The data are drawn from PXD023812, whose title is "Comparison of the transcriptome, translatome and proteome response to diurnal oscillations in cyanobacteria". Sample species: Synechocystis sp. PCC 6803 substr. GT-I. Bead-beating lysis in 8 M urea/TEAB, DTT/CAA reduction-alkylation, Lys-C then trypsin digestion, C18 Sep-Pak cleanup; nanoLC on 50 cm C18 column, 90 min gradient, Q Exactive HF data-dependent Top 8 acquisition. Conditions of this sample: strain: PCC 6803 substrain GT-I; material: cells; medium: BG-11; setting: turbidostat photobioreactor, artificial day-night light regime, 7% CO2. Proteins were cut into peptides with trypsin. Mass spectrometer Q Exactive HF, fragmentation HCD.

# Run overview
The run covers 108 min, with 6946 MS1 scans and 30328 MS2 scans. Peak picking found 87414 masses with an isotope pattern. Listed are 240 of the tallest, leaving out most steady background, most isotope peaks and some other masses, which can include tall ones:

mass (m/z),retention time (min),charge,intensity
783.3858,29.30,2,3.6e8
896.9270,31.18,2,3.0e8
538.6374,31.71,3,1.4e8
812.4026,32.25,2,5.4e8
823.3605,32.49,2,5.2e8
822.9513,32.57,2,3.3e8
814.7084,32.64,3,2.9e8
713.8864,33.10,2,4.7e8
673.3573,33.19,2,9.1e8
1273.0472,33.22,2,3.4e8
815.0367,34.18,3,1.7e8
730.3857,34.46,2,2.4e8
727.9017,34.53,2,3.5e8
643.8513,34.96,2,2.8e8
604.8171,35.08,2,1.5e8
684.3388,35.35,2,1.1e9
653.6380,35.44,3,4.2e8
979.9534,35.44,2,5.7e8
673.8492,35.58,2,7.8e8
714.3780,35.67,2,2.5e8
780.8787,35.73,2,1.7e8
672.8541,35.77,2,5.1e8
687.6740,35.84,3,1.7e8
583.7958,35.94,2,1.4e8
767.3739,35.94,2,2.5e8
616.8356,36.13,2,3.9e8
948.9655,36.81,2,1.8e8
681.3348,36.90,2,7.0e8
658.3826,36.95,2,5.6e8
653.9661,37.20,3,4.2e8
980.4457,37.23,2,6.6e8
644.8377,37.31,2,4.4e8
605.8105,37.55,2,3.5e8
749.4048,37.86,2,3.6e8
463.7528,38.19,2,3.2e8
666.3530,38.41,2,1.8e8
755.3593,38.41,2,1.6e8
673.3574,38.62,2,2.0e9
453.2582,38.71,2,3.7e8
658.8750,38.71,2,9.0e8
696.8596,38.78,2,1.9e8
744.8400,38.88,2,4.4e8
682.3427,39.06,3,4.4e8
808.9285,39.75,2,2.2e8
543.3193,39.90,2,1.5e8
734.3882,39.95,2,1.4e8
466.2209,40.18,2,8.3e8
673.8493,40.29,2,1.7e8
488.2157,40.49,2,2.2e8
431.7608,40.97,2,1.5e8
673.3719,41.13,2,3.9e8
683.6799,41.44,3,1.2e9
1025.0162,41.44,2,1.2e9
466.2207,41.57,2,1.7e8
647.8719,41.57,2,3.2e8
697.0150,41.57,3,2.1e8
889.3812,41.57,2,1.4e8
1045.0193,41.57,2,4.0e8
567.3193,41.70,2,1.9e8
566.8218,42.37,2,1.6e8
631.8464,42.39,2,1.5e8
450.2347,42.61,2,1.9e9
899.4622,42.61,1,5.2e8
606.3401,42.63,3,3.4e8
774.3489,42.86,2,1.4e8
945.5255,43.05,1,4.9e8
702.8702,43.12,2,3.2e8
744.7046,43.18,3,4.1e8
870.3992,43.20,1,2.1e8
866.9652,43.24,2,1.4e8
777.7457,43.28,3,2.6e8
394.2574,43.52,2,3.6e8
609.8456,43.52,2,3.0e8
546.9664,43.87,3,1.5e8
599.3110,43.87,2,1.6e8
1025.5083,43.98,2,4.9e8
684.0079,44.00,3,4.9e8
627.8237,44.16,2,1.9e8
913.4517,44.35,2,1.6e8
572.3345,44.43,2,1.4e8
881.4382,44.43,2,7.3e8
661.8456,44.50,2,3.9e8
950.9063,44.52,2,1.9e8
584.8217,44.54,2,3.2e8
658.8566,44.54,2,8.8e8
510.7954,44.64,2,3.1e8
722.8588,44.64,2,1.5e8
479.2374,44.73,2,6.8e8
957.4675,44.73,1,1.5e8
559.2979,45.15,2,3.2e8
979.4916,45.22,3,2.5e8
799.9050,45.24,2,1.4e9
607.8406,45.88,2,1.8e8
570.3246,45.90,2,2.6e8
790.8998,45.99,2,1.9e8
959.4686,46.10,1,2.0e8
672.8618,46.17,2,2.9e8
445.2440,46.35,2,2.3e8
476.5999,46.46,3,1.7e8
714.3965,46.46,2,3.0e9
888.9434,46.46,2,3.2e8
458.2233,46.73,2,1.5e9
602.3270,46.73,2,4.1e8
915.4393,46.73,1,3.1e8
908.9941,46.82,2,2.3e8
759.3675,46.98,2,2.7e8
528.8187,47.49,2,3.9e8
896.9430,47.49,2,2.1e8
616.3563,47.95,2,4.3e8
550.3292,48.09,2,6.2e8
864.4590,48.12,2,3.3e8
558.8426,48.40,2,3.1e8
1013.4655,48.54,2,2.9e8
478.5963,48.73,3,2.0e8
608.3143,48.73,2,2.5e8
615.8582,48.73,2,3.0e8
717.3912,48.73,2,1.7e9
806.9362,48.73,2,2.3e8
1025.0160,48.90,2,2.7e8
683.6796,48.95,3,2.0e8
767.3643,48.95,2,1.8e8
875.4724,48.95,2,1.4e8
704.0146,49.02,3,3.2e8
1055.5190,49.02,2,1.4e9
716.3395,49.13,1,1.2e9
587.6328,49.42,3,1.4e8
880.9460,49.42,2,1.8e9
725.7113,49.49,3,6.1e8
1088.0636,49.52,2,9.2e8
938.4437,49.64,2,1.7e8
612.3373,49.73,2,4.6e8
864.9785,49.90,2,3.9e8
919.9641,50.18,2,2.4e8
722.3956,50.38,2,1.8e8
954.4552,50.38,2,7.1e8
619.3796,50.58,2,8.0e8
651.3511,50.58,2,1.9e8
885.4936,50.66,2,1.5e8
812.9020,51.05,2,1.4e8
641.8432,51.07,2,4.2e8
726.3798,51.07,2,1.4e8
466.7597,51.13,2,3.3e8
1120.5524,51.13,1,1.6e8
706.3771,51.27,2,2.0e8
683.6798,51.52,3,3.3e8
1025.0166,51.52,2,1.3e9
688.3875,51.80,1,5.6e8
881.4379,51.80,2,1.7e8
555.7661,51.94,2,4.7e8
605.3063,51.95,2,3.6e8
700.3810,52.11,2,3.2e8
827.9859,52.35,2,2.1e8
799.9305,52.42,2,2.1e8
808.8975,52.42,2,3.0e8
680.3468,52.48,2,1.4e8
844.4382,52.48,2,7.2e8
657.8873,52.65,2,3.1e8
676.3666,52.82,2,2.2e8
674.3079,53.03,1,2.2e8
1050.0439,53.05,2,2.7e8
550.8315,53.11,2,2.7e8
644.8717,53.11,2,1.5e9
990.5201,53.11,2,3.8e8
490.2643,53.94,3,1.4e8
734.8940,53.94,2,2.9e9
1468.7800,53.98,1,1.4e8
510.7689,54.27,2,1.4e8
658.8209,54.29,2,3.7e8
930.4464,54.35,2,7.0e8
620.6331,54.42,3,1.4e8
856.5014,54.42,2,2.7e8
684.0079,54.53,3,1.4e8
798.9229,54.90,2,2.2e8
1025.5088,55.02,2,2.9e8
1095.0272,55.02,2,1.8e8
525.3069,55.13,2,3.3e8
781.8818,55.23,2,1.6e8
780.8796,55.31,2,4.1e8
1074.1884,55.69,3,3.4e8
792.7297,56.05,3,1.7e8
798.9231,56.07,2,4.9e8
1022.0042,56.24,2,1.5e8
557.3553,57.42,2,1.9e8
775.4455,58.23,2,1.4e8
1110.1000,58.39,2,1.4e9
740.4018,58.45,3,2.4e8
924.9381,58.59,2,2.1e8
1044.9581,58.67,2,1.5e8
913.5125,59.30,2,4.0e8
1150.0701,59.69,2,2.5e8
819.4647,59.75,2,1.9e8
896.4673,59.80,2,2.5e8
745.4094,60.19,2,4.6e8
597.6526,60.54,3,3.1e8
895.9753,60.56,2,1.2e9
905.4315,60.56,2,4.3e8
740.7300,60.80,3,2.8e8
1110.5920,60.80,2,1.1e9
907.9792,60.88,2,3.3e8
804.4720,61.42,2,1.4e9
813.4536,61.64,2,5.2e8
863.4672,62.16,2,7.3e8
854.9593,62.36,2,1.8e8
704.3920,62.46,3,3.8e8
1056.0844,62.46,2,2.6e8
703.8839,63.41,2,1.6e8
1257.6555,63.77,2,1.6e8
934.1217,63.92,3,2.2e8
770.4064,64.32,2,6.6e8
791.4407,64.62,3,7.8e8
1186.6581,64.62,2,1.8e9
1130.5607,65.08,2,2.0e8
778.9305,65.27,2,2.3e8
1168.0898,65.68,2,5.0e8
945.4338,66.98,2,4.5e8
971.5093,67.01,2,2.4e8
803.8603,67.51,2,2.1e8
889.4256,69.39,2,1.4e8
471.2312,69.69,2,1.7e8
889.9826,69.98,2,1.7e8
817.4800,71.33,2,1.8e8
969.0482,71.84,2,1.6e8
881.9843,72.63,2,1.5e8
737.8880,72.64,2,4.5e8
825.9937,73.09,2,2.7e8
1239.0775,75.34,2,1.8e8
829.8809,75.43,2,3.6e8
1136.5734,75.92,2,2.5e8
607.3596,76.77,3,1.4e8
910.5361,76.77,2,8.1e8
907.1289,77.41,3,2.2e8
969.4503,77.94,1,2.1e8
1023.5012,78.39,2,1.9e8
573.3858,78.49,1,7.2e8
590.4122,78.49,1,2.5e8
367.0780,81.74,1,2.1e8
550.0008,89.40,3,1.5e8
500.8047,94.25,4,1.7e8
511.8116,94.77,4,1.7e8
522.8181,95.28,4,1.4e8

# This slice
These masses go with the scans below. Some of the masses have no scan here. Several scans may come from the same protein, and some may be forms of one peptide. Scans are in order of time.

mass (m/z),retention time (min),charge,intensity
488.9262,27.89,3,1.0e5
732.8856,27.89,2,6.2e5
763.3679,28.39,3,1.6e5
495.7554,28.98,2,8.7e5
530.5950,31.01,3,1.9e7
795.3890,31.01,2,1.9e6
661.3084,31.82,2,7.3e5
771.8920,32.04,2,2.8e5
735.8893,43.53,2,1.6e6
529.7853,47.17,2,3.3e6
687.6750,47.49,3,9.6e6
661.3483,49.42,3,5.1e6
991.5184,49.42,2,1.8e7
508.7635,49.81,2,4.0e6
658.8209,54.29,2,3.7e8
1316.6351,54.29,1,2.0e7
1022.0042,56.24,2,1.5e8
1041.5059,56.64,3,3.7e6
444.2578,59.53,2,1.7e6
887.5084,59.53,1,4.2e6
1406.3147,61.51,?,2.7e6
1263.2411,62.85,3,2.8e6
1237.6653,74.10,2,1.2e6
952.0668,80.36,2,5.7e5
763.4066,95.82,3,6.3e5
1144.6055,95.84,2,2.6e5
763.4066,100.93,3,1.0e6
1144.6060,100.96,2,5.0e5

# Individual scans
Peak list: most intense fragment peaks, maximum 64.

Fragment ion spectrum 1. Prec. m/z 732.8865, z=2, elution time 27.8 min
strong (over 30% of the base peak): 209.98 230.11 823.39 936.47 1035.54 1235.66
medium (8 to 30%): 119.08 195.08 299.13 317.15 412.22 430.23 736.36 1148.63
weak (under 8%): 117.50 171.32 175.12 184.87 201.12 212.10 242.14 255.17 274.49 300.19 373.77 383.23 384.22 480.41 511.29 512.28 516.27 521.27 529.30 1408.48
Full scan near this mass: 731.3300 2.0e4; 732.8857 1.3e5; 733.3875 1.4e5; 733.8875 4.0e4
Annotation: y9 936.47 | y8 823.39 | y12 1235.66 | y10 1035.54 | b2 230.11 | b4-18 412.22 | b3-18 299.13 | b3 317.15 | y7 736.36 | y11 1148.63 | b4 430.23 | b5-18 511.29 | b5 529.30 | int(SL) 201.12 | int(SLV) 300.19 | b2-18 212.10 | y5 521.27 | y1 175.12
Putative IDs:
1) TQSLVISSQSSTAR | 0.99

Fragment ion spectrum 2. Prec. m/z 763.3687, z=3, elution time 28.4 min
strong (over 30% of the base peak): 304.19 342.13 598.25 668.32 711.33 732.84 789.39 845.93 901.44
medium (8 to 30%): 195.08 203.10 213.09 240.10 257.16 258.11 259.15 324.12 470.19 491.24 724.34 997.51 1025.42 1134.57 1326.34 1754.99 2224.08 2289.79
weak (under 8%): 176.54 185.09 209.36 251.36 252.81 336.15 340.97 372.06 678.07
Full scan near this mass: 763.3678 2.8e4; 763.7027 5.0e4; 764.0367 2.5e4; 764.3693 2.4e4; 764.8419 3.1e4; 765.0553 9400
Annotation: y13^2 789.39 | y14^2 845.93 | y12^2 732.84 | b5 598.25 | y15-17^2 901.44 | y11^2 668.32 | b6 711.33 | b3 342.13 | b4 470.19 | y12-17^2 724.34 | y4 491.24 | y8 997.51 | int(EQ) 258.11 | b2 213.09 | y2-18 257.16 | b2-18 195.08 | int(EQ-18) 240.10 | b3-18 324.12 | y9 1134.57 | a2 185.09
Putative IDs:
1) [Gln->pyro-Glu]-QTEQQLIESNHHLQQSEQK | 0.99

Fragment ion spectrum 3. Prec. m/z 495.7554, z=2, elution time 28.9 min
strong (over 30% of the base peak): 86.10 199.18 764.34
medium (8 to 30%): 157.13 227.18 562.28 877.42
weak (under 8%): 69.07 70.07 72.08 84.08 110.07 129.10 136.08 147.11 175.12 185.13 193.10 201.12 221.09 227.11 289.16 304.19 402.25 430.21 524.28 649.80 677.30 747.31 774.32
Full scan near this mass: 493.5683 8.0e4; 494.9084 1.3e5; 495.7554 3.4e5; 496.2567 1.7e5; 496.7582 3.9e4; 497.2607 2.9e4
Annotation: Imm-L/I 86.10 | y6 764.34 | a2 199.18 | y4 562.28 | b2 227.18 | y7 877.42 | y5 677.30 | y1 175.12 | y3 402.25 | y2 289.16 | y6-17 747.31 | y7-18^2 430.21 | int(LS) 201.12
Putative IDs:
1) ILSDC[Carbamidomethyl]LNR | 0.99

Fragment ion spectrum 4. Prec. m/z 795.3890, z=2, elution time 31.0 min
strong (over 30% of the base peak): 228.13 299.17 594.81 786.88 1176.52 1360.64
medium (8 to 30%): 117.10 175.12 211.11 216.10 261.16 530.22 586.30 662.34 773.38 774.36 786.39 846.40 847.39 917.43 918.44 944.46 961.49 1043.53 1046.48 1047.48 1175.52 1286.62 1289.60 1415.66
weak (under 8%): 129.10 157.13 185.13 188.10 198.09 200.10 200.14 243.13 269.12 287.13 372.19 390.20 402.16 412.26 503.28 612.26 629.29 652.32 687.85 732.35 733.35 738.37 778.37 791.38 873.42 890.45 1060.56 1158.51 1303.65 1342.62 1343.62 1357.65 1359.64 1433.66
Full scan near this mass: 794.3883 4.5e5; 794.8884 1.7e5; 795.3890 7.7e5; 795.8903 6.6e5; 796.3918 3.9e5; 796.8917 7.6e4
Annotation: y10^2 594.81 | prec-17^2 786.88 | y1 175.12 | prec-18^2 786.39 | y8-17 944.46 | y8 961.49 | b2 216.10 | y6-17 774.36 | y5 662.34 | b13 1415.66 | y6-18 773.38 | b12 1286.62 | y9-17 1043.53 | b5 530.22 | y10-17^2 586.30 | y7-17 873.42 | a2 188.10 | y13^2 738.37 | y11^2 652.32 | y7 890.45 | y6 791.38 | b4 402.16 | y9 1060.56 | b6 629.29 | y12^2 687.85 | y12-17 1357.65 | b3 287.13 | b2-18 198.09 | y11 1303.65 | b6-17 612.26 | b3-18 269.12
Putative IDs:
1) NTADQVAVEAMRER | 0.99
Probable second peptide in the scan: VQALEEANNDLENK/2 at m/z 793.89, with b2 228.13 | y2 261.16 | b3 299.17 | y3 390.20 | b4 412.26 | y4 503.28 | y6 732.35 | y7 846.40 | y8 917.43 | y9 1046.48 | y10 1175.52 | y12 1359.64

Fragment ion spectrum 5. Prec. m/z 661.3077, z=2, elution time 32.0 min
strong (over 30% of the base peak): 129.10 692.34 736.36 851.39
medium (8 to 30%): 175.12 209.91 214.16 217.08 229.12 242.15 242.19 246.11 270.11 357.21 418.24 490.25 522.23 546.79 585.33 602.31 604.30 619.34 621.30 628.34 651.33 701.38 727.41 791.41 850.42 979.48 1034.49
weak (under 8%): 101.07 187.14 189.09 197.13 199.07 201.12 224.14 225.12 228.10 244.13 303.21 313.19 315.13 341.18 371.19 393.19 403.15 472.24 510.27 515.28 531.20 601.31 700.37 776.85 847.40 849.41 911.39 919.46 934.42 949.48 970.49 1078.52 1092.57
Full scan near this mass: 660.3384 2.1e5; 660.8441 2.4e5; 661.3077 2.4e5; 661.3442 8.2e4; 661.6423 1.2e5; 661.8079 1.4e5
Annotation: y6 692.34 | y6-64 628.34 | y7 791.41 | y1 175.12 | b3-18 270.11 | y9 1034.49 | y4 522.23 | y5 621.30 | y7-64 727.41 | b2 217.08 | b2-18 199.07 | b4 403.15 | a2 189.09 | y3 393.19 | Imm-Q 101.07 | b5 531.20 | y9-64 970.49 | y8 919.46
Putative IDs:
1) N[Deamidated]TADQVAVEAM[Oxidation]R | 0.98

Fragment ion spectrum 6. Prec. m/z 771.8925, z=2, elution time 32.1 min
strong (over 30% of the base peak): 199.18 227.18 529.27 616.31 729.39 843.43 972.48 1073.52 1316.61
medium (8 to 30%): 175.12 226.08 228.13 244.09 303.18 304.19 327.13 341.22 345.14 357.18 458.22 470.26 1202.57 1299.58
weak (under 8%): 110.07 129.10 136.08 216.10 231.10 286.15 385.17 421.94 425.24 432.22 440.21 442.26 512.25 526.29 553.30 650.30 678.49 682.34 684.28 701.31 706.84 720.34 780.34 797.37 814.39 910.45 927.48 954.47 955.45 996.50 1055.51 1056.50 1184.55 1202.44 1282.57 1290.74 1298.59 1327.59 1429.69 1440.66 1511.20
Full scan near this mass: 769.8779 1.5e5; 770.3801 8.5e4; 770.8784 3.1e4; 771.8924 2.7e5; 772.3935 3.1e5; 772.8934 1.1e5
Annotation: y4 529.27 | y5 616.31 | y9 1073.52 | y7 843.43 | a2 199.18 | y11 1316.61 | y8 972.48 | y6 729.39 | b2 227.18 | int(NE) 244.09 | y2 303.18 | y10 1202.57 | b3 341.22 | y1 175.12 | int(NE-18) 226.08 | y11-17 1299.58 | int(LN) 228.13 | int(NET) 345.14 | int(NET-18) 327.13 | int(LNET) 458.22 | b4 470.26 | int(LNE) 357.18 | int(NE-28) 216.10 | b7-17 797.37 | b7 814.39 | y8-17 955.45 | y10-18 1184.55 | y9-17 1056.50 | y12 1429.69 | y4-17 512.25 | int(ET) 231.10 | y11-18 1298.59 | y9-18 1055.51 | b8 927.48 | b8-17 910.45 | b6-18 682.34 | b5-18 553.30 | y11-17^2 650.30 | y2-17 286.15 | y8-18 954.47 | a4 442.26 | y3 432.22 | y12-17^2 706.84 | b9-18 996.50
Putative IDs:
1) ILNETENLSPEQR | 0.99

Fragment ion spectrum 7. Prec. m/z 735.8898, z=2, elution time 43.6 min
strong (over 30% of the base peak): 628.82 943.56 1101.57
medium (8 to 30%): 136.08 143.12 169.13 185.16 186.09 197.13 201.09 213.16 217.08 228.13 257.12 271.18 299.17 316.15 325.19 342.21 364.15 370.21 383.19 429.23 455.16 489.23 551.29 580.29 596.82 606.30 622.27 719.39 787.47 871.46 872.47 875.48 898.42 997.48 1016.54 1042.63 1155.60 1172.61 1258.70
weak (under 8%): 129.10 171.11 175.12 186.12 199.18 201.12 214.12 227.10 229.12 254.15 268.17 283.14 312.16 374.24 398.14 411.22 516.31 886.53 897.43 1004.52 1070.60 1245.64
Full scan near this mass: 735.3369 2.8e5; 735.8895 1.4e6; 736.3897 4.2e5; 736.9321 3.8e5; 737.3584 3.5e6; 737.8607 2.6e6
Annotation: y11 1101.57 | a5 342.21 | y11^2 551.29 | y7 719.39 | y9 875.48 | y6 606.30 | b3 228.13 | b4 299.17 | y12 1172.61 | int(PEGV) 383.19 | a2 143.12 | a4 271.18 | y9-18^2 429.23 | b5 370.21 | y1 175.12 | b2 171.11 | y10 1004.52 | int(AAA) 214.12
Putative IDs:
1) GIGAAPEGVISAAAMR | 0.99

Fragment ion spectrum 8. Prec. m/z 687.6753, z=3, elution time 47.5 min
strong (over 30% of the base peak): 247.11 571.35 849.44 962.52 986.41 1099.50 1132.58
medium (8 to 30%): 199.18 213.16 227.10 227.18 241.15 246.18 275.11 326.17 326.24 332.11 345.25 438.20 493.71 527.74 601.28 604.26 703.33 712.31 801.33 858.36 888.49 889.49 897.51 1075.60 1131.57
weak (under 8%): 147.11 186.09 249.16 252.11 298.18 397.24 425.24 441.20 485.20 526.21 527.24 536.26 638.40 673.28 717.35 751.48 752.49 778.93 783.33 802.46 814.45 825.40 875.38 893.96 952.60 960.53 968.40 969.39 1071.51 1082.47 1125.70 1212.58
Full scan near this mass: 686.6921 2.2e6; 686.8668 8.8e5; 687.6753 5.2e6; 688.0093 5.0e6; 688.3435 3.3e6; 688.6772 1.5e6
Annotation: none
Putative IDs: unknown

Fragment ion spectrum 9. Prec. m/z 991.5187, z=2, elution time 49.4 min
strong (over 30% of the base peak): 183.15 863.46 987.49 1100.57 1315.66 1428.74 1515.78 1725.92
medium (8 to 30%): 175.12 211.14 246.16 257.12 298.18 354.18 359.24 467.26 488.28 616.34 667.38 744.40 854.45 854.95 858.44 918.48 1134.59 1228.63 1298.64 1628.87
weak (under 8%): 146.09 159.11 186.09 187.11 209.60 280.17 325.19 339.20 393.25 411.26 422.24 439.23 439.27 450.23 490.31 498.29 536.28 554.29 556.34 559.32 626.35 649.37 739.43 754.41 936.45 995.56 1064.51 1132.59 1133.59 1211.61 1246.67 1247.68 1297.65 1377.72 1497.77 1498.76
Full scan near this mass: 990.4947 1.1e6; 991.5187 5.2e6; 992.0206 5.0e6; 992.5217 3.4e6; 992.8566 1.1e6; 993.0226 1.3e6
Annotation: y12 1315.66 | y14 1515.78 | y16^2 863.46 | y9 987.49 | y10 1100.57 | y13 1428.74 | y16 1725.92 | int(PI-28) 183.15 | y8 858.44 | y11 1228.63 | b3 257.12 | y6 616.34 | int(PIS) 298.18 | b5 467.26 | y16-17^2 854.95 | int(PI) 211.14 | y3 359.24 | y1 175.12 | b4 354.18 | y2 246.16 | y4 488.28 | y17-18^2 918.48 | y7 744.40 | y16-18^2 854.45 | b7 667.38 | y15 1628.87 | y12-17 1298.64 | int(PIS-18) 280.17 | y14-17 1498.76 | y11-17 1211.61 | int(PISL) 411.26 | b6-18 536.28 | a5 439.27 | b6 554.29 | y5 559.32 | b7-18 649.37 | int(GQ) 186.09 | int(PISLSQ) 626.35 | b5-17 450.23 | y12-18 1297.65 | y14-18 1497.77 | b8 754.41 | b10 995.56 | int(QPI) 339.20 | int(PISLS) 498.29
Putative IDs:
1) AGQPISLSQLENQGAELAR | 0.99

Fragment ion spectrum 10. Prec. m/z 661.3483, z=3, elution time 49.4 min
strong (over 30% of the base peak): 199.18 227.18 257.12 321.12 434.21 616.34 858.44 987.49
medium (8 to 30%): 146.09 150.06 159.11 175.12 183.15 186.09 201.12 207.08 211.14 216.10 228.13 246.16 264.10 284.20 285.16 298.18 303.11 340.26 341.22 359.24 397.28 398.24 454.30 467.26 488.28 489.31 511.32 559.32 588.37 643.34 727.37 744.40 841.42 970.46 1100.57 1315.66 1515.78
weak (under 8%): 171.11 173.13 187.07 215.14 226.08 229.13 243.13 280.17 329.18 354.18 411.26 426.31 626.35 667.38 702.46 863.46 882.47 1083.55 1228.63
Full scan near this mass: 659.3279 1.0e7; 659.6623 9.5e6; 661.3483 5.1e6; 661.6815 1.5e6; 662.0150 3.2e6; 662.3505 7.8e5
Same neutral mass as scan 9, in a different charge state and at about the same time. Recurring here: that scan's y7, y8, y9, y10, y11, y12, y14 and y16^2.
Annotation: y6 616.34 | y8 858.44 | y9 987.49 | b3 257.12 | y7 744.40 | y10 1100.57 | y4 488.28 | y5 559.32 | int(PIS) 298.18 | y9-17 970.46 | y3 359.24 | y1 175.12 | b5 467.26 | y2 246.16 | y12 1315.66 | y8-17 841.42 | y7-17 727.37 | y14 1515.78 | a3 229.13 | b7 667.38 | y5^2 280.17 | b4 354.18 | int(LSQ) 329.18 | int(PISLSQ) 626.35 | b9 882.47 | int(PISL) 411.26 | y10-17 1083.55 | y11 1228.63 | y16^2 863.46
Putative IDs:
1) AGQPISLSQLENQGAELAR | 0.99

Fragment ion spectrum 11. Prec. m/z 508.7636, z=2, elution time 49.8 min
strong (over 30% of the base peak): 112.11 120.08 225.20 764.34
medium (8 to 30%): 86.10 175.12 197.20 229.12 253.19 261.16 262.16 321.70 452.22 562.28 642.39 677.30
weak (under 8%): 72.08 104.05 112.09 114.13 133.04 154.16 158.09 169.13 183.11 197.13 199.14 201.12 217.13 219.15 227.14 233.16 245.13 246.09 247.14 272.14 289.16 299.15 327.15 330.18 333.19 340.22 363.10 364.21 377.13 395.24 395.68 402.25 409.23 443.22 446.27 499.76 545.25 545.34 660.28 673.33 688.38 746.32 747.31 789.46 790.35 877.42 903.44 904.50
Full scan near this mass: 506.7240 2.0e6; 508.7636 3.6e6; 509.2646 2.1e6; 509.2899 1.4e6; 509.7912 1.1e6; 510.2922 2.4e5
Against scan 3, the neutral mass is about 26.02 Da heavier. The peaks in common include that scan's y1, y2, y3, y4, y5, y6 and y7. Shifted by that mass: that scan's b2 to 253.19.
Annotation: a1 112.11 | a2 225.20 | y6 764.34 | Imm-L/I 86.10 | y4 562.28 | b2 253.19 | y5 677.30 | y1 175.12 | int(LS) 201.12 | y2 289.16 | y3 402.25 | y6-17 747.31 | y2-17 272.14 | int(SDC[Carbamidomethyl]) 363.10 | y7 877.42 | b3 340.22 | prec-18^2 499.76 | int(LS-18) 183.11 | y4-17 545.25 | y6-18 746.32 | Imm-R-17 112.09 | y1-17 158.09 | y5-17 660.28 | Imm-C(cam) 133.04
Putative IDs:
1) [Delta:H(2)C(2)]-ILSDC[Carbamidomethyl]LNR | 0.65

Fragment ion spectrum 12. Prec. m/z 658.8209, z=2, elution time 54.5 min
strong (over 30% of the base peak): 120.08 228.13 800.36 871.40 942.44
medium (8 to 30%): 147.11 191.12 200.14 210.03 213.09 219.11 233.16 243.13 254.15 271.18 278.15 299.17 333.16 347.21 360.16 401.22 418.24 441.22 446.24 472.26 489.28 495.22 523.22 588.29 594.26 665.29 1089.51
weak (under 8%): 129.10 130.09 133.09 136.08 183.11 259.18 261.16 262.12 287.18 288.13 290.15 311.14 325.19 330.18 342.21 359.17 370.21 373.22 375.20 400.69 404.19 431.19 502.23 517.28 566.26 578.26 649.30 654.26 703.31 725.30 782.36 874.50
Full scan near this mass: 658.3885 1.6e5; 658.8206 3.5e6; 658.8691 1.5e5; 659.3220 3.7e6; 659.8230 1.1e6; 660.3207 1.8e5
Annotation: y6 800.36 | Imm-F 120.08 | y8 942.44 | y7 871.40 | b3 228.13 | int(FA) 219.11 | y4 588.29 | y9 1089.51 | int(PDF) 360.16 | y3 441.22 | a5 418.24 | int(PDFY) 523.22 | int(FA-28) 191.12 | a4 347.21 | y2 278.15 | a6 489.28 | y1 147.11 | b5 446.24 | int(LF-28) 233.16 | int(PD) 213.09 | a3 200.14 | y5 703.31 | y6^2 400.69 | b4 375.20 | int(PDFYM) 654.26 | int(LF) 261.16 | int(FAA) 290.15 | y1-17 130.09 | y1-18 129.10 | int(FY) 311.14 | y6-18 782.36 | b6 517.28 | Imm-Y 136.08 | int(APDF) 431.19
Putative IDs:
1) GGLFAAPDFYMK | 0.99

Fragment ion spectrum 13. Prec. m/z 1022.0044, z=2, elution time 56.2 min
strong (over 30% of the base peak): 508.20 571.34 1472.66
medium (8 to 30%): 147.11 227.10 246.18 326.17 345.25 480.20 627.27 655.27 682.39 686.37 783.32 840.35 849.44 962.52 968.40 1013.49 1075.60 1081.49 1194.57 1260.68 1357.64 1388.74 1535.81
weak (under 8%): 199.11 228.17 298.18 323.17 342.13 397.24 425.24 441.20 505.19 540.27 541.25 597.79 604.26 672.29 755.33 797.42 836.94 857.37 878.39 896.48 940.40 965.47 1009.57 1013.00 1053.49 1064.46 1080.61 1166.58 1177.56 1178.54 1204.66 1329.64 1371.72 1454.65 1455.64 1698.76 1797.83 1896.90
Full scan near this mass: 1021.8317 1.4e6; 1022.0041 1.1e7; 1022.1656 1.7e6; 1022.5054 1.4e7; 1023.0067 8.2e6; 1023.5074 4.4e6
Annotation: y5 571.34 | b13 1472.66 | b5 508.20 | b11 1194.57 | b10 1081.49 | b7 783.32 | b9 968.40 | b6 655.27 | y11 1260.68 | a5 480.20 | y2 246.18 | int(PEV) 326.17 | int(PE) 227.10 | y7 849.44 | b12 1357.64 | y6 686.37 | y13 1535.81 | y3 345.25 | y8 962.52 | y1 147.11 | y12 1388.74 | a6 627.27 | b8 840.35 | prec-17^2 1013.49 | y9 1075.60 | int(PEVV) 425.24 | b15 1698.76 | b13-17 1455.64 | y12-17 1371.72 | int(DPE) 342.13 | b16 1797.83 | y14^2 836.94 | a7 755.33 | prec-18^2 1013.00 | a10 1053.49 | int(PE-28) 199.11 | b10^2 541.25 | int(DPEV) 441.20 | a9 940.40 | int(YDPE) 505.19 | b11^2 597.79 | a11 1166.58 | b11-17 1177.56 | y2-18 228.17 | b13-18 1454.65 | b17 1896.90 | b10-17 1064.46 | a12 1329.64
Putative IDs:
1) C[Pyro-carbamidomethyl]LGGHFQGQLIYDPEVVK | 0.70

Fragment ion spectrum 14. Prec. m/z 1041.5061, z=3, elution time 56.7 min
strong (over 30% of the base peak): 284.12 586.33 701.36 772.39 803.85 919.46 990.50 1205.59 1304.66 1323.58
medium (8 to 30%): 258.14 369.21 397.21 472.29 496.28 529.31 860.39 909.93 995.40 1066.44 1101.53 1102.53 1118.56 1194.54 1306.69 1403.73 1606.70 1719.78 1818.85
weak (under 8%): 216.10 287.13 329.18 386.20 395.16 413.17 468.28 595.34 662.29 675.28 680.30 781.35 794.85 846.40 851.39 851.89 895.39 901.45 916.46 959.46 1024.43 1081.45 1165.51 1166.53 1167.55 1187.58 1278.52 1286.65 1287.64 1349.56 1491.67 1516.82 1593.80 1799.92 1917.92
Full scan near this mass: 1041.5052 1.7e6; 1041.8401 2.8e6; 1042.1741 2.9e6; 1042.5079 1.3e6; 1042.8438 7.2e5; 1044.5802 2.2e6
Annotation: b13 1323.58 | y12 1205.59 | y9 919.46 | y13 1304.66 | y10 990.50 | int(PAD) 284.12 | y6 586.33 | y8 772.39 | y7 701.36 | b16^2 803.85 | b17^2 860.39 | y11 1118.56 | b12 1194.54 | int(GLEP) 397.21 | y4 472.29 | int(PADLV) 496.28 | y14 1403.73 | b18^2 909.93 | b18 1818.85 | y5 529.31 | b16 1606.70 | b22^2 1102.53 | b3 258.14 | b17 1719.78 | y11-17 1101.53 | b19 1917.92 | int(PADLVV) 595.34 | y13-17 1287.64 | b10 1024.43 | b8 781.35 | int(EPAD) 413.17 | b15 1491.67 | int(SQA) 287.13 | y12-18 1187.58 | b17-17^2 851.89 | b13^2 662.29 | b4 329.18 | int(SQ) 216.10 | b17-18^2 851.39 | int(VSQA) 386.20 | b9 895.39 | y13-18 1286.65 | b16-18^2 794.85 | b11 1081.45 | y9-18 901.45 | y18 1799.92 | b19^2 959.46 | y15 1516.82 | b23-17^2 1167.55
Putative IDs:
1) SAVAN[Deamidated]AEHNEGLEPADLVVSQAFADGGPSLR | 0.80
2) SAVANAEHN[Deamidated]EGLEPADLVVSQAFADGGPSLR | 0.15
These differ only in where the modification sits.

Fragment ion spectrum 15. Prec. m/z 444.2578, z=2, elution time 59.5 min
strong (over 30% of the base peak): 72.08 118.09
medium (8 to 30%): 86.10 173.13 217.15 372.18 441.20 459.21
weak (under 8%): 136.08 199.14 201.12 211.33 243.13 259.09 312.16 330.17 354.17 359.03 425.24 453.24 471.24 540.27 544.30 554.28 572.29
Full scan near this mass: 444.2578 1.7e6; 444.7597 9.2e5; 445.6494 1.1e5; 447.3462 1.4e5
Annotation: Imm-V 72.08 | y1 118.09 | a2 173.13 | y2 217.15 | int(IEE) 372.18 | b4 459.21 | Imm-L/I 86.10 | b4-18 441.20 | b2 201.12 | b5 572.29 | int(EE) 259.09 | b5-18 554.28 | b3 330.17 | int(IE) 243.13 | int(EELV) 471.24 | int(IEE-18) 354.17 | b3-18 312.16 | a5 544.30 | y2-18 199.14
Putative IDs:
1) SIEELVVV | 0.99

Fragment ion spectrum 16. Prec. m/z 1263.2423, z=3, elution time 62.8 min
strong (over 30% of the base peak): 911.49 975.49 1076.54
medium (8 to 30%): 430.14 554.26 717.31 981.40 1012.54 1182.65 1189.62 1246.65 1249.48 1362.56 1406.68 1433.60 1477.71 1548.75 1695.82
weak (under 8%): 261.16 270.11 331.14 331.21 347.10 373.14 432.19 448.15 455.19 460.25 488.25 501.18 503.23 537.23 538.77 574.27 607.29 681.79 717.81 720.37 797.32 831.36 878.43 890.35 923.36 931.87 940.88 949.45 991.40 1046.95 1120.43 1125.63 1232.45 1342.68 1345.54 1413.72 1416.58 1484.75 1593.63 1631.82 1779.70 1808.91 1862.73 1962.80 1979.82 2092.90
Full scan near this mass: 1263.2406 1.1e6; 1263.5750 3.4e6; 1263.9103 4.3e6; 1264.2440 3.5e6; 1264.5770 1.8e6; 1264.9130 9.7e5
Annotation: y9 975.49 | y10 1076.54 | y9-64 911.49 | y12 1246.65 | b12 1433.60 | y13 1406.68 | y14 1477.71 | y10-64 1012.54 | b6 717.31 | b11 1362.56 | b5 554.26 | b10 1249.48 | y15 1548.75 | y16 1695.82 | y11 1189.62 | y12-64 1182.65 | y13-64 1342.68 | b13 1593.63 | y14-64 1413.72 | b12-17 1416.58 | y17 1808.91 | int(C[Carbamidomethyl]GE) 347.10 | b4 455.19 | y9^2 488.25 | b7 831.36 | y3 331.21 | b11-17 1345.54 | b9 1120.43 | y15-64 1484.75 | y8 878.43 | b8 991.40 | y5 607.29 | b15 1779.70 | y16-64 1631.82 | b17 1979.82 | int(C[Carbamidomethyl]GI) 331.14 | int(C[Carbamidomethyl]GIT) 432.19 | b5-17 537.23 | y6 720.37 | y4 460.25 | int(C[Carbamidomethyl]GET) 448.15 | y10^2 538.77 | b17-17 1962.80 | b16-18 1862.73 | b18 2092.90 | y11-64 1125.63 | b10-17 1232.45 | int(LF) 261.16
Putative IDs:
1) NPDQVYNC[Carbamidomethyl]EELAC[Carbamidomethyl]GETVLFAAC[Carbamidomethyl]GITPGTLM[Oxidation]EGVR | 0.98

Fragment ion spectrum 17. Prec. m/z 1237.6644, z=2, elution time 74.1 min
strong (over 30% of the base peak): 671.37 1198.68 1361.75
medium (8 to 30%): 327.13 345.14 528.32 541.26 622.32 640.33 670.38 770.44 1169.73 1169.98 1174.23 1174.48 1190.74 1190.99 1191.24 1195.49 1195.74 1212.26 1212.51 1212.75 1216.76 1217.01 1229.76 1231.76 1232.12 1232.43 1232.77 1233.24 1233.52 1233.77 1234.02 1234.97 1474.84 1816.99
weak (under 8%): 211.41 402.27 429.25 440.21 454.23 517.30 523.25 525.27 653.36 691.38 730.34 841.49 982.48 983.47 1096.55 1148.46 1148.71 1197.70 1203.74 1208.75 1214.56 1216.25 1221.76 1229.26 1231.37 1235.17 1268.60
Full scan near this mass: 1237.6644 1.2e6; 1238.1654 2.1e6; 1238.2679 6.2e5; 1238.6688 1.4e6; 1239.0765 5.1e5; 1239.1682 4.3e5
Annotation: none
Putative IDs: not identified

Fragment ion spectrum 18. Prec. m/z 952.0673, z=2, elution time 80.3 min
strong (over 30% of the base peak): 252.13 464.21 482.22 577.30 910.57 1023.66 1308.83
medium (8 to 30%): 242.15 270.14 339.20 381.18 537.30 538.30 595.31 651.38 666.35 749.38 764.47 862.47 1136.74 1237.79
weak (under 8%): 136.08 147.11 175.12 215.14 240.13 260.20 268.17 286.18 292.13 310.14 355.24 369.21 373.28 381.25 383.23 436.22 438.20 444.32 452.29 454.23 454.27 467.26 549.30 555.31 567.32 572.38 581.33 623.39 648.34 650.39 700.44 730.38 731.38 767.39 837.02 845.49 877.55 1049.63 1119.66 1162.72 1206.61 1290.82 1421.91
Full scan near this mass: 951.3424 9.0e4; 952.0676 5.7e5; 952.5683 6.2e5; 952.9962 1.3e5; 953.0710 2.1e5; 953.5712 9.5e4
Annotation: y8 910.57 | b6-18 577.30 | b5-18 464.21 | y9 1023.66 | y12 1308.83 | b5 482.22 | int(TPA-18) 252.13 | b8-18 749.38 | y11 1237.79 | b6 595.31 | b9-18 862.47 | y10 1136.74 | b7 666.35 | int(PLQQA) 538.30 | int(PLQQAL) 651.38 | int(TPA) 270.14 | int(PLQ) 339.20 | b4 381.18 | int(LQ) 242.15 | y13 1421.91 | int(PLQQ) 467.26 | b8 767.39 | b3 310.14 | y5 572.38 | y6 700.44 | a5 454.23 | y1 147.11 | y12-18 1290.82 | y2 260.20 | b3-18 292.13 | y4 444.32 | int(PATIA) 454.27 | int(ATI-18) 268.17 | int(PATI) 383.23 | int(TI) 215.14 | y3 373.28 | int(PATIAT) 555.31 | int(ATI) 286.18 | a6 567.32 | int(LPLQ) 452.29 | y16-18^2 837.02 | b7-18 648.34
Putative IDs:
1) [Gln->pyro-Glu]-QTPATIATLLPLQQALLK | 0.99

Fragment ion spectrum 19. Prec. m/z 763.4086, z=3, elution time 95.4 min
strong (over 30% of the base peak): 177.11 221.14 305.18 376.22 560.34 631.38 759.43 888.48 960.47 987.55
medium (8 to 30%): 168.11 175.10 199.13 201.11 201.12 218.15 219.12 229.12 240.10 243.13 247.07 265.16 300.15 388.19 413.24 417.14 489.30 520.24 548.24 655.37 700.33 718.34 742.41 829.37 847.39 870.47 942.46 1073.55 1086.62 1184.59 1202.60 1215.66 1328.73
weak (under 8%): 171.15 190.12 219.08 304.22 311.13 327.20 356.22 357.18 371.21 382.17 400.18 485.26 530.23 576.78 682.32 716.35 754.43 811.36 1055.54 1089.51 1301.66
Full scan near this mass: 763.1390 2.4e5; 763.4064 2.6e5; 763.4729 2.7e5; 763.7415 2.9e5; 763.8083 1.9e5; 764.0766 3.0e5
Annotation: y9 888.48 | y10 987.55 | y4 376.22 | y7 631.38 | y8 759.43 | y6 560.34 | b9 960.47 | y3 305.18 | y12 1215.66 | b8 847.39 | y5 489.30 | y11 1086.62 | int(EV) 229.12 | int(LE) 243.13 | b11 1202.60 | b2 247.07 | y2-17 201.12 | b9-18 942.46 | y8-17 742.41 | y2 218.15 | b10 1073.55 | b7 718.34 | b11-18 1184.59 | y13 1328.73 | int(LGLE) 413.24 | int(GLE) 300.15 | y9-18 870.47 | b5 548.24 | b4-18 417.14 | b7-18 700.33 | a5 520.24 | int(EIIE) 485.26 | int(LEI) 356.22 | b12 1301.66 | int(AAIA) 327.20 | int(VEQ) 357.18 | b10-18 1055.54 | b5-18 530.23 | a2 219.08 | int(EQAA) 400.18 | y8-18^2 371.21
Putative IDs:
1) MDSTLGLEIIEVVEQAAIASAK | 0.99

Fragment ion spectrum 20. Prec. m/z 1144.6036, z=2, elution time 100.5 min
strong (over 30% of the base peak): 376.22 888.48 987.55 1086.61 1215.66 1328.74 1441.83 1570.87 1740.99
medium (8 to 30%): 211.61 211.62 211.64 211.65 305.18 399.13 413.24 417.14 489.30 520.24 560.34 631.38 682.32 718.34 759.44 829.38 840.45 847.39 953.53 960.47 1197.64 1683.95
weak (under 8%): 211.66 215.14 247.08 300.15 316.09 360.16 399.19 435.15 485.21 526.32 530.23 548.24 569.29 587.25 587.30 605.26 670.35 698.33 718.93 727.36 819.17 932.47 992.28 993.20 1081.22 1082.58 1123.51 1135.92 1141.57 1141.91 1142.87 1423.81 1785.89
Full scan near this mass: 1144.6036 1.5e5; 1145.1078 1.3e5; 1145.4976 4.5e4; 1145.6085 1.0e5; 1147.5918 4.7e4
The same neutral mass as scan 19, in a different charge state, but 5 min later. Recurring here: scan 19's y6, y7, y8, y9, y10, y11, y12 and y13.
Annotation: y13 1328.74 | y12 1215.66 | y15 1570.87 | y14 1441.83 | y17 1740.99 | y10 987.55 | y4 376.22 | y11 1086.61 | y9 888.48 | b8 847.39 | y6 560.34 | b9 960.47 | y16 1683.95 | y8 759.44 | y5 489.30 | y3 305.18 | int(LGLE) 413.24 | b4-18 417.14 | b8-18 829.38 | y7 631.38 | b7 718.34 | a5 520.24 | y12-18 1197.64 | b5 548.24 | b3-18 316.09 | b6 605.26 | b6-18 587.25 | b2 247.08 | b5-18 530.23 | int(GLE) 300.15 | b4 435.15 | y14-18 1423.81 | int(TL) 215.14
Putative IDs:
1) MDSTLGLEIIEVVEQAAIASAK | 0.99

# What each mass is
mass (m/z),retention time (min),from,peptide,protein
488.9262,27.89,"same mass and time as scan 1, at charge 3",TQSLVISSQSSTAR,slr2094
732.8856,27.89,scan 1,TQSLVISSQSSTAR,slr2094
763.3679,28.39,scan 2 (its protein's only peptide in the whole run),[Gln->pyro-Glu]-QTEQQLIESNHHLQQSEQK,histidine kinase (P73025) (rests on one peptide)
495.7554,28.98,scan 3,ILSDC[Carbamidomethyl]LNR,slr2094
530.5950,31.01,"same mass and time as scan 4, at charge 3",NTADQVAVEAMRER,slr2094
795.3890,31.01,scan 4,NTADQVAVEAMRER,slr2094
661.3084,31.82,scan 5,N[Deamidated]TADQVAVEAM[Oxidation]R,slr2094
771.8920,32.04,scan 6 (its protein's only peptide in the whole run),ILNETENLSPEQR,Sll0242 protein (P73896) (rests on one peptide)
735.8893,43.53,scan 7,GIGAAPEGVISAAAMR,slr2094
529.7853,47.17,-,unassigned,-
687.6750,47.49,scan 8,unassigned,-
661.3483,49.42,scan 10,AGQPISLSQLENQGAELAR,ycf4
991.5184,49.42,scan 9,AGQPISLSQLENQGAELAR,ycf4
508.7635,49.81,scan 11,[Delta:H(2)C(2)]-ILSDC[Carbamidomethyl]LNR (uncertain),"slr2094, if the peptide is right"
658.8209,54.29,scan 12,GGLFAAPDFYMK,slr2094
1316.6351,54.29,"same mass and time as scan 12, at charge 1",GGLFAAPDFYMK,slr2094
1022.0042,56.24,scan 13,C[Pyro-carbamidomethyl]LGGHFQGQLIYDPEVVK (uncertain),"slr2094, if the peptide is right"
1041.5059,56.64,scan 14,SAVAN[Deamidated]AEHNEGLEPADLVVSQAFADGGPSLR (site uncertain),rplV
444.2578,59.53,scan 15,SIEELVVV,slr2094
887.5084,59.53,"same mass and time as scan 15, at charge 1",SIEELVVV,slr2094
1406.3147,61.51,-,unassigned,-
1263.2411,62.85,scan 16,NPDQVYNC[Carbamidomethyl]EELAC[Carbamidomethyl]GETVLFAAC[Carbamidomethyl]GITPGTLM[Oxidation]EGVR,slr2094
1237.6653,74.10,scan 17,unassigned,-
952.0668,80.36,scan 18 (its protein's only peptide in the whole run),[Gln->pyro-Glu]-QTPATIATLLPLQQALLK,rsmB (rests on one peptide)
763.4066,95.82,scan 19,MDSTLGLEIIEVVEQAAIASAK,slr2094
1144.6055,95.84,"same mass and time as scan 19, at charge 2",MDSTLGLEIIEVVEQAAIASAK,slr2094
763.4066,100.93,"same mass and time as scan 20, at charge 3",MDSTLGLEIIEVVEQAAIASAK,slr2094
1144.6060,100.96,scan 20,MDSTLGLEIIEVVEQAAIASAK,slr2094

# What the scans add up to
- Scans 1, 3, 4, 5, 7, 12, 15, 16, 19 and 20: 9 peptides of D-fructose 1,6-bisphosphatase class 2/sedoheptulose 1,7-bisphosphatase (slr2094, P73922). These scans cover residues 1-22, 30-43, 122-133, 157-172, 219-234, 274-307 and 315-328 of its 345 residues. Scans 11 and 13 may belong here too.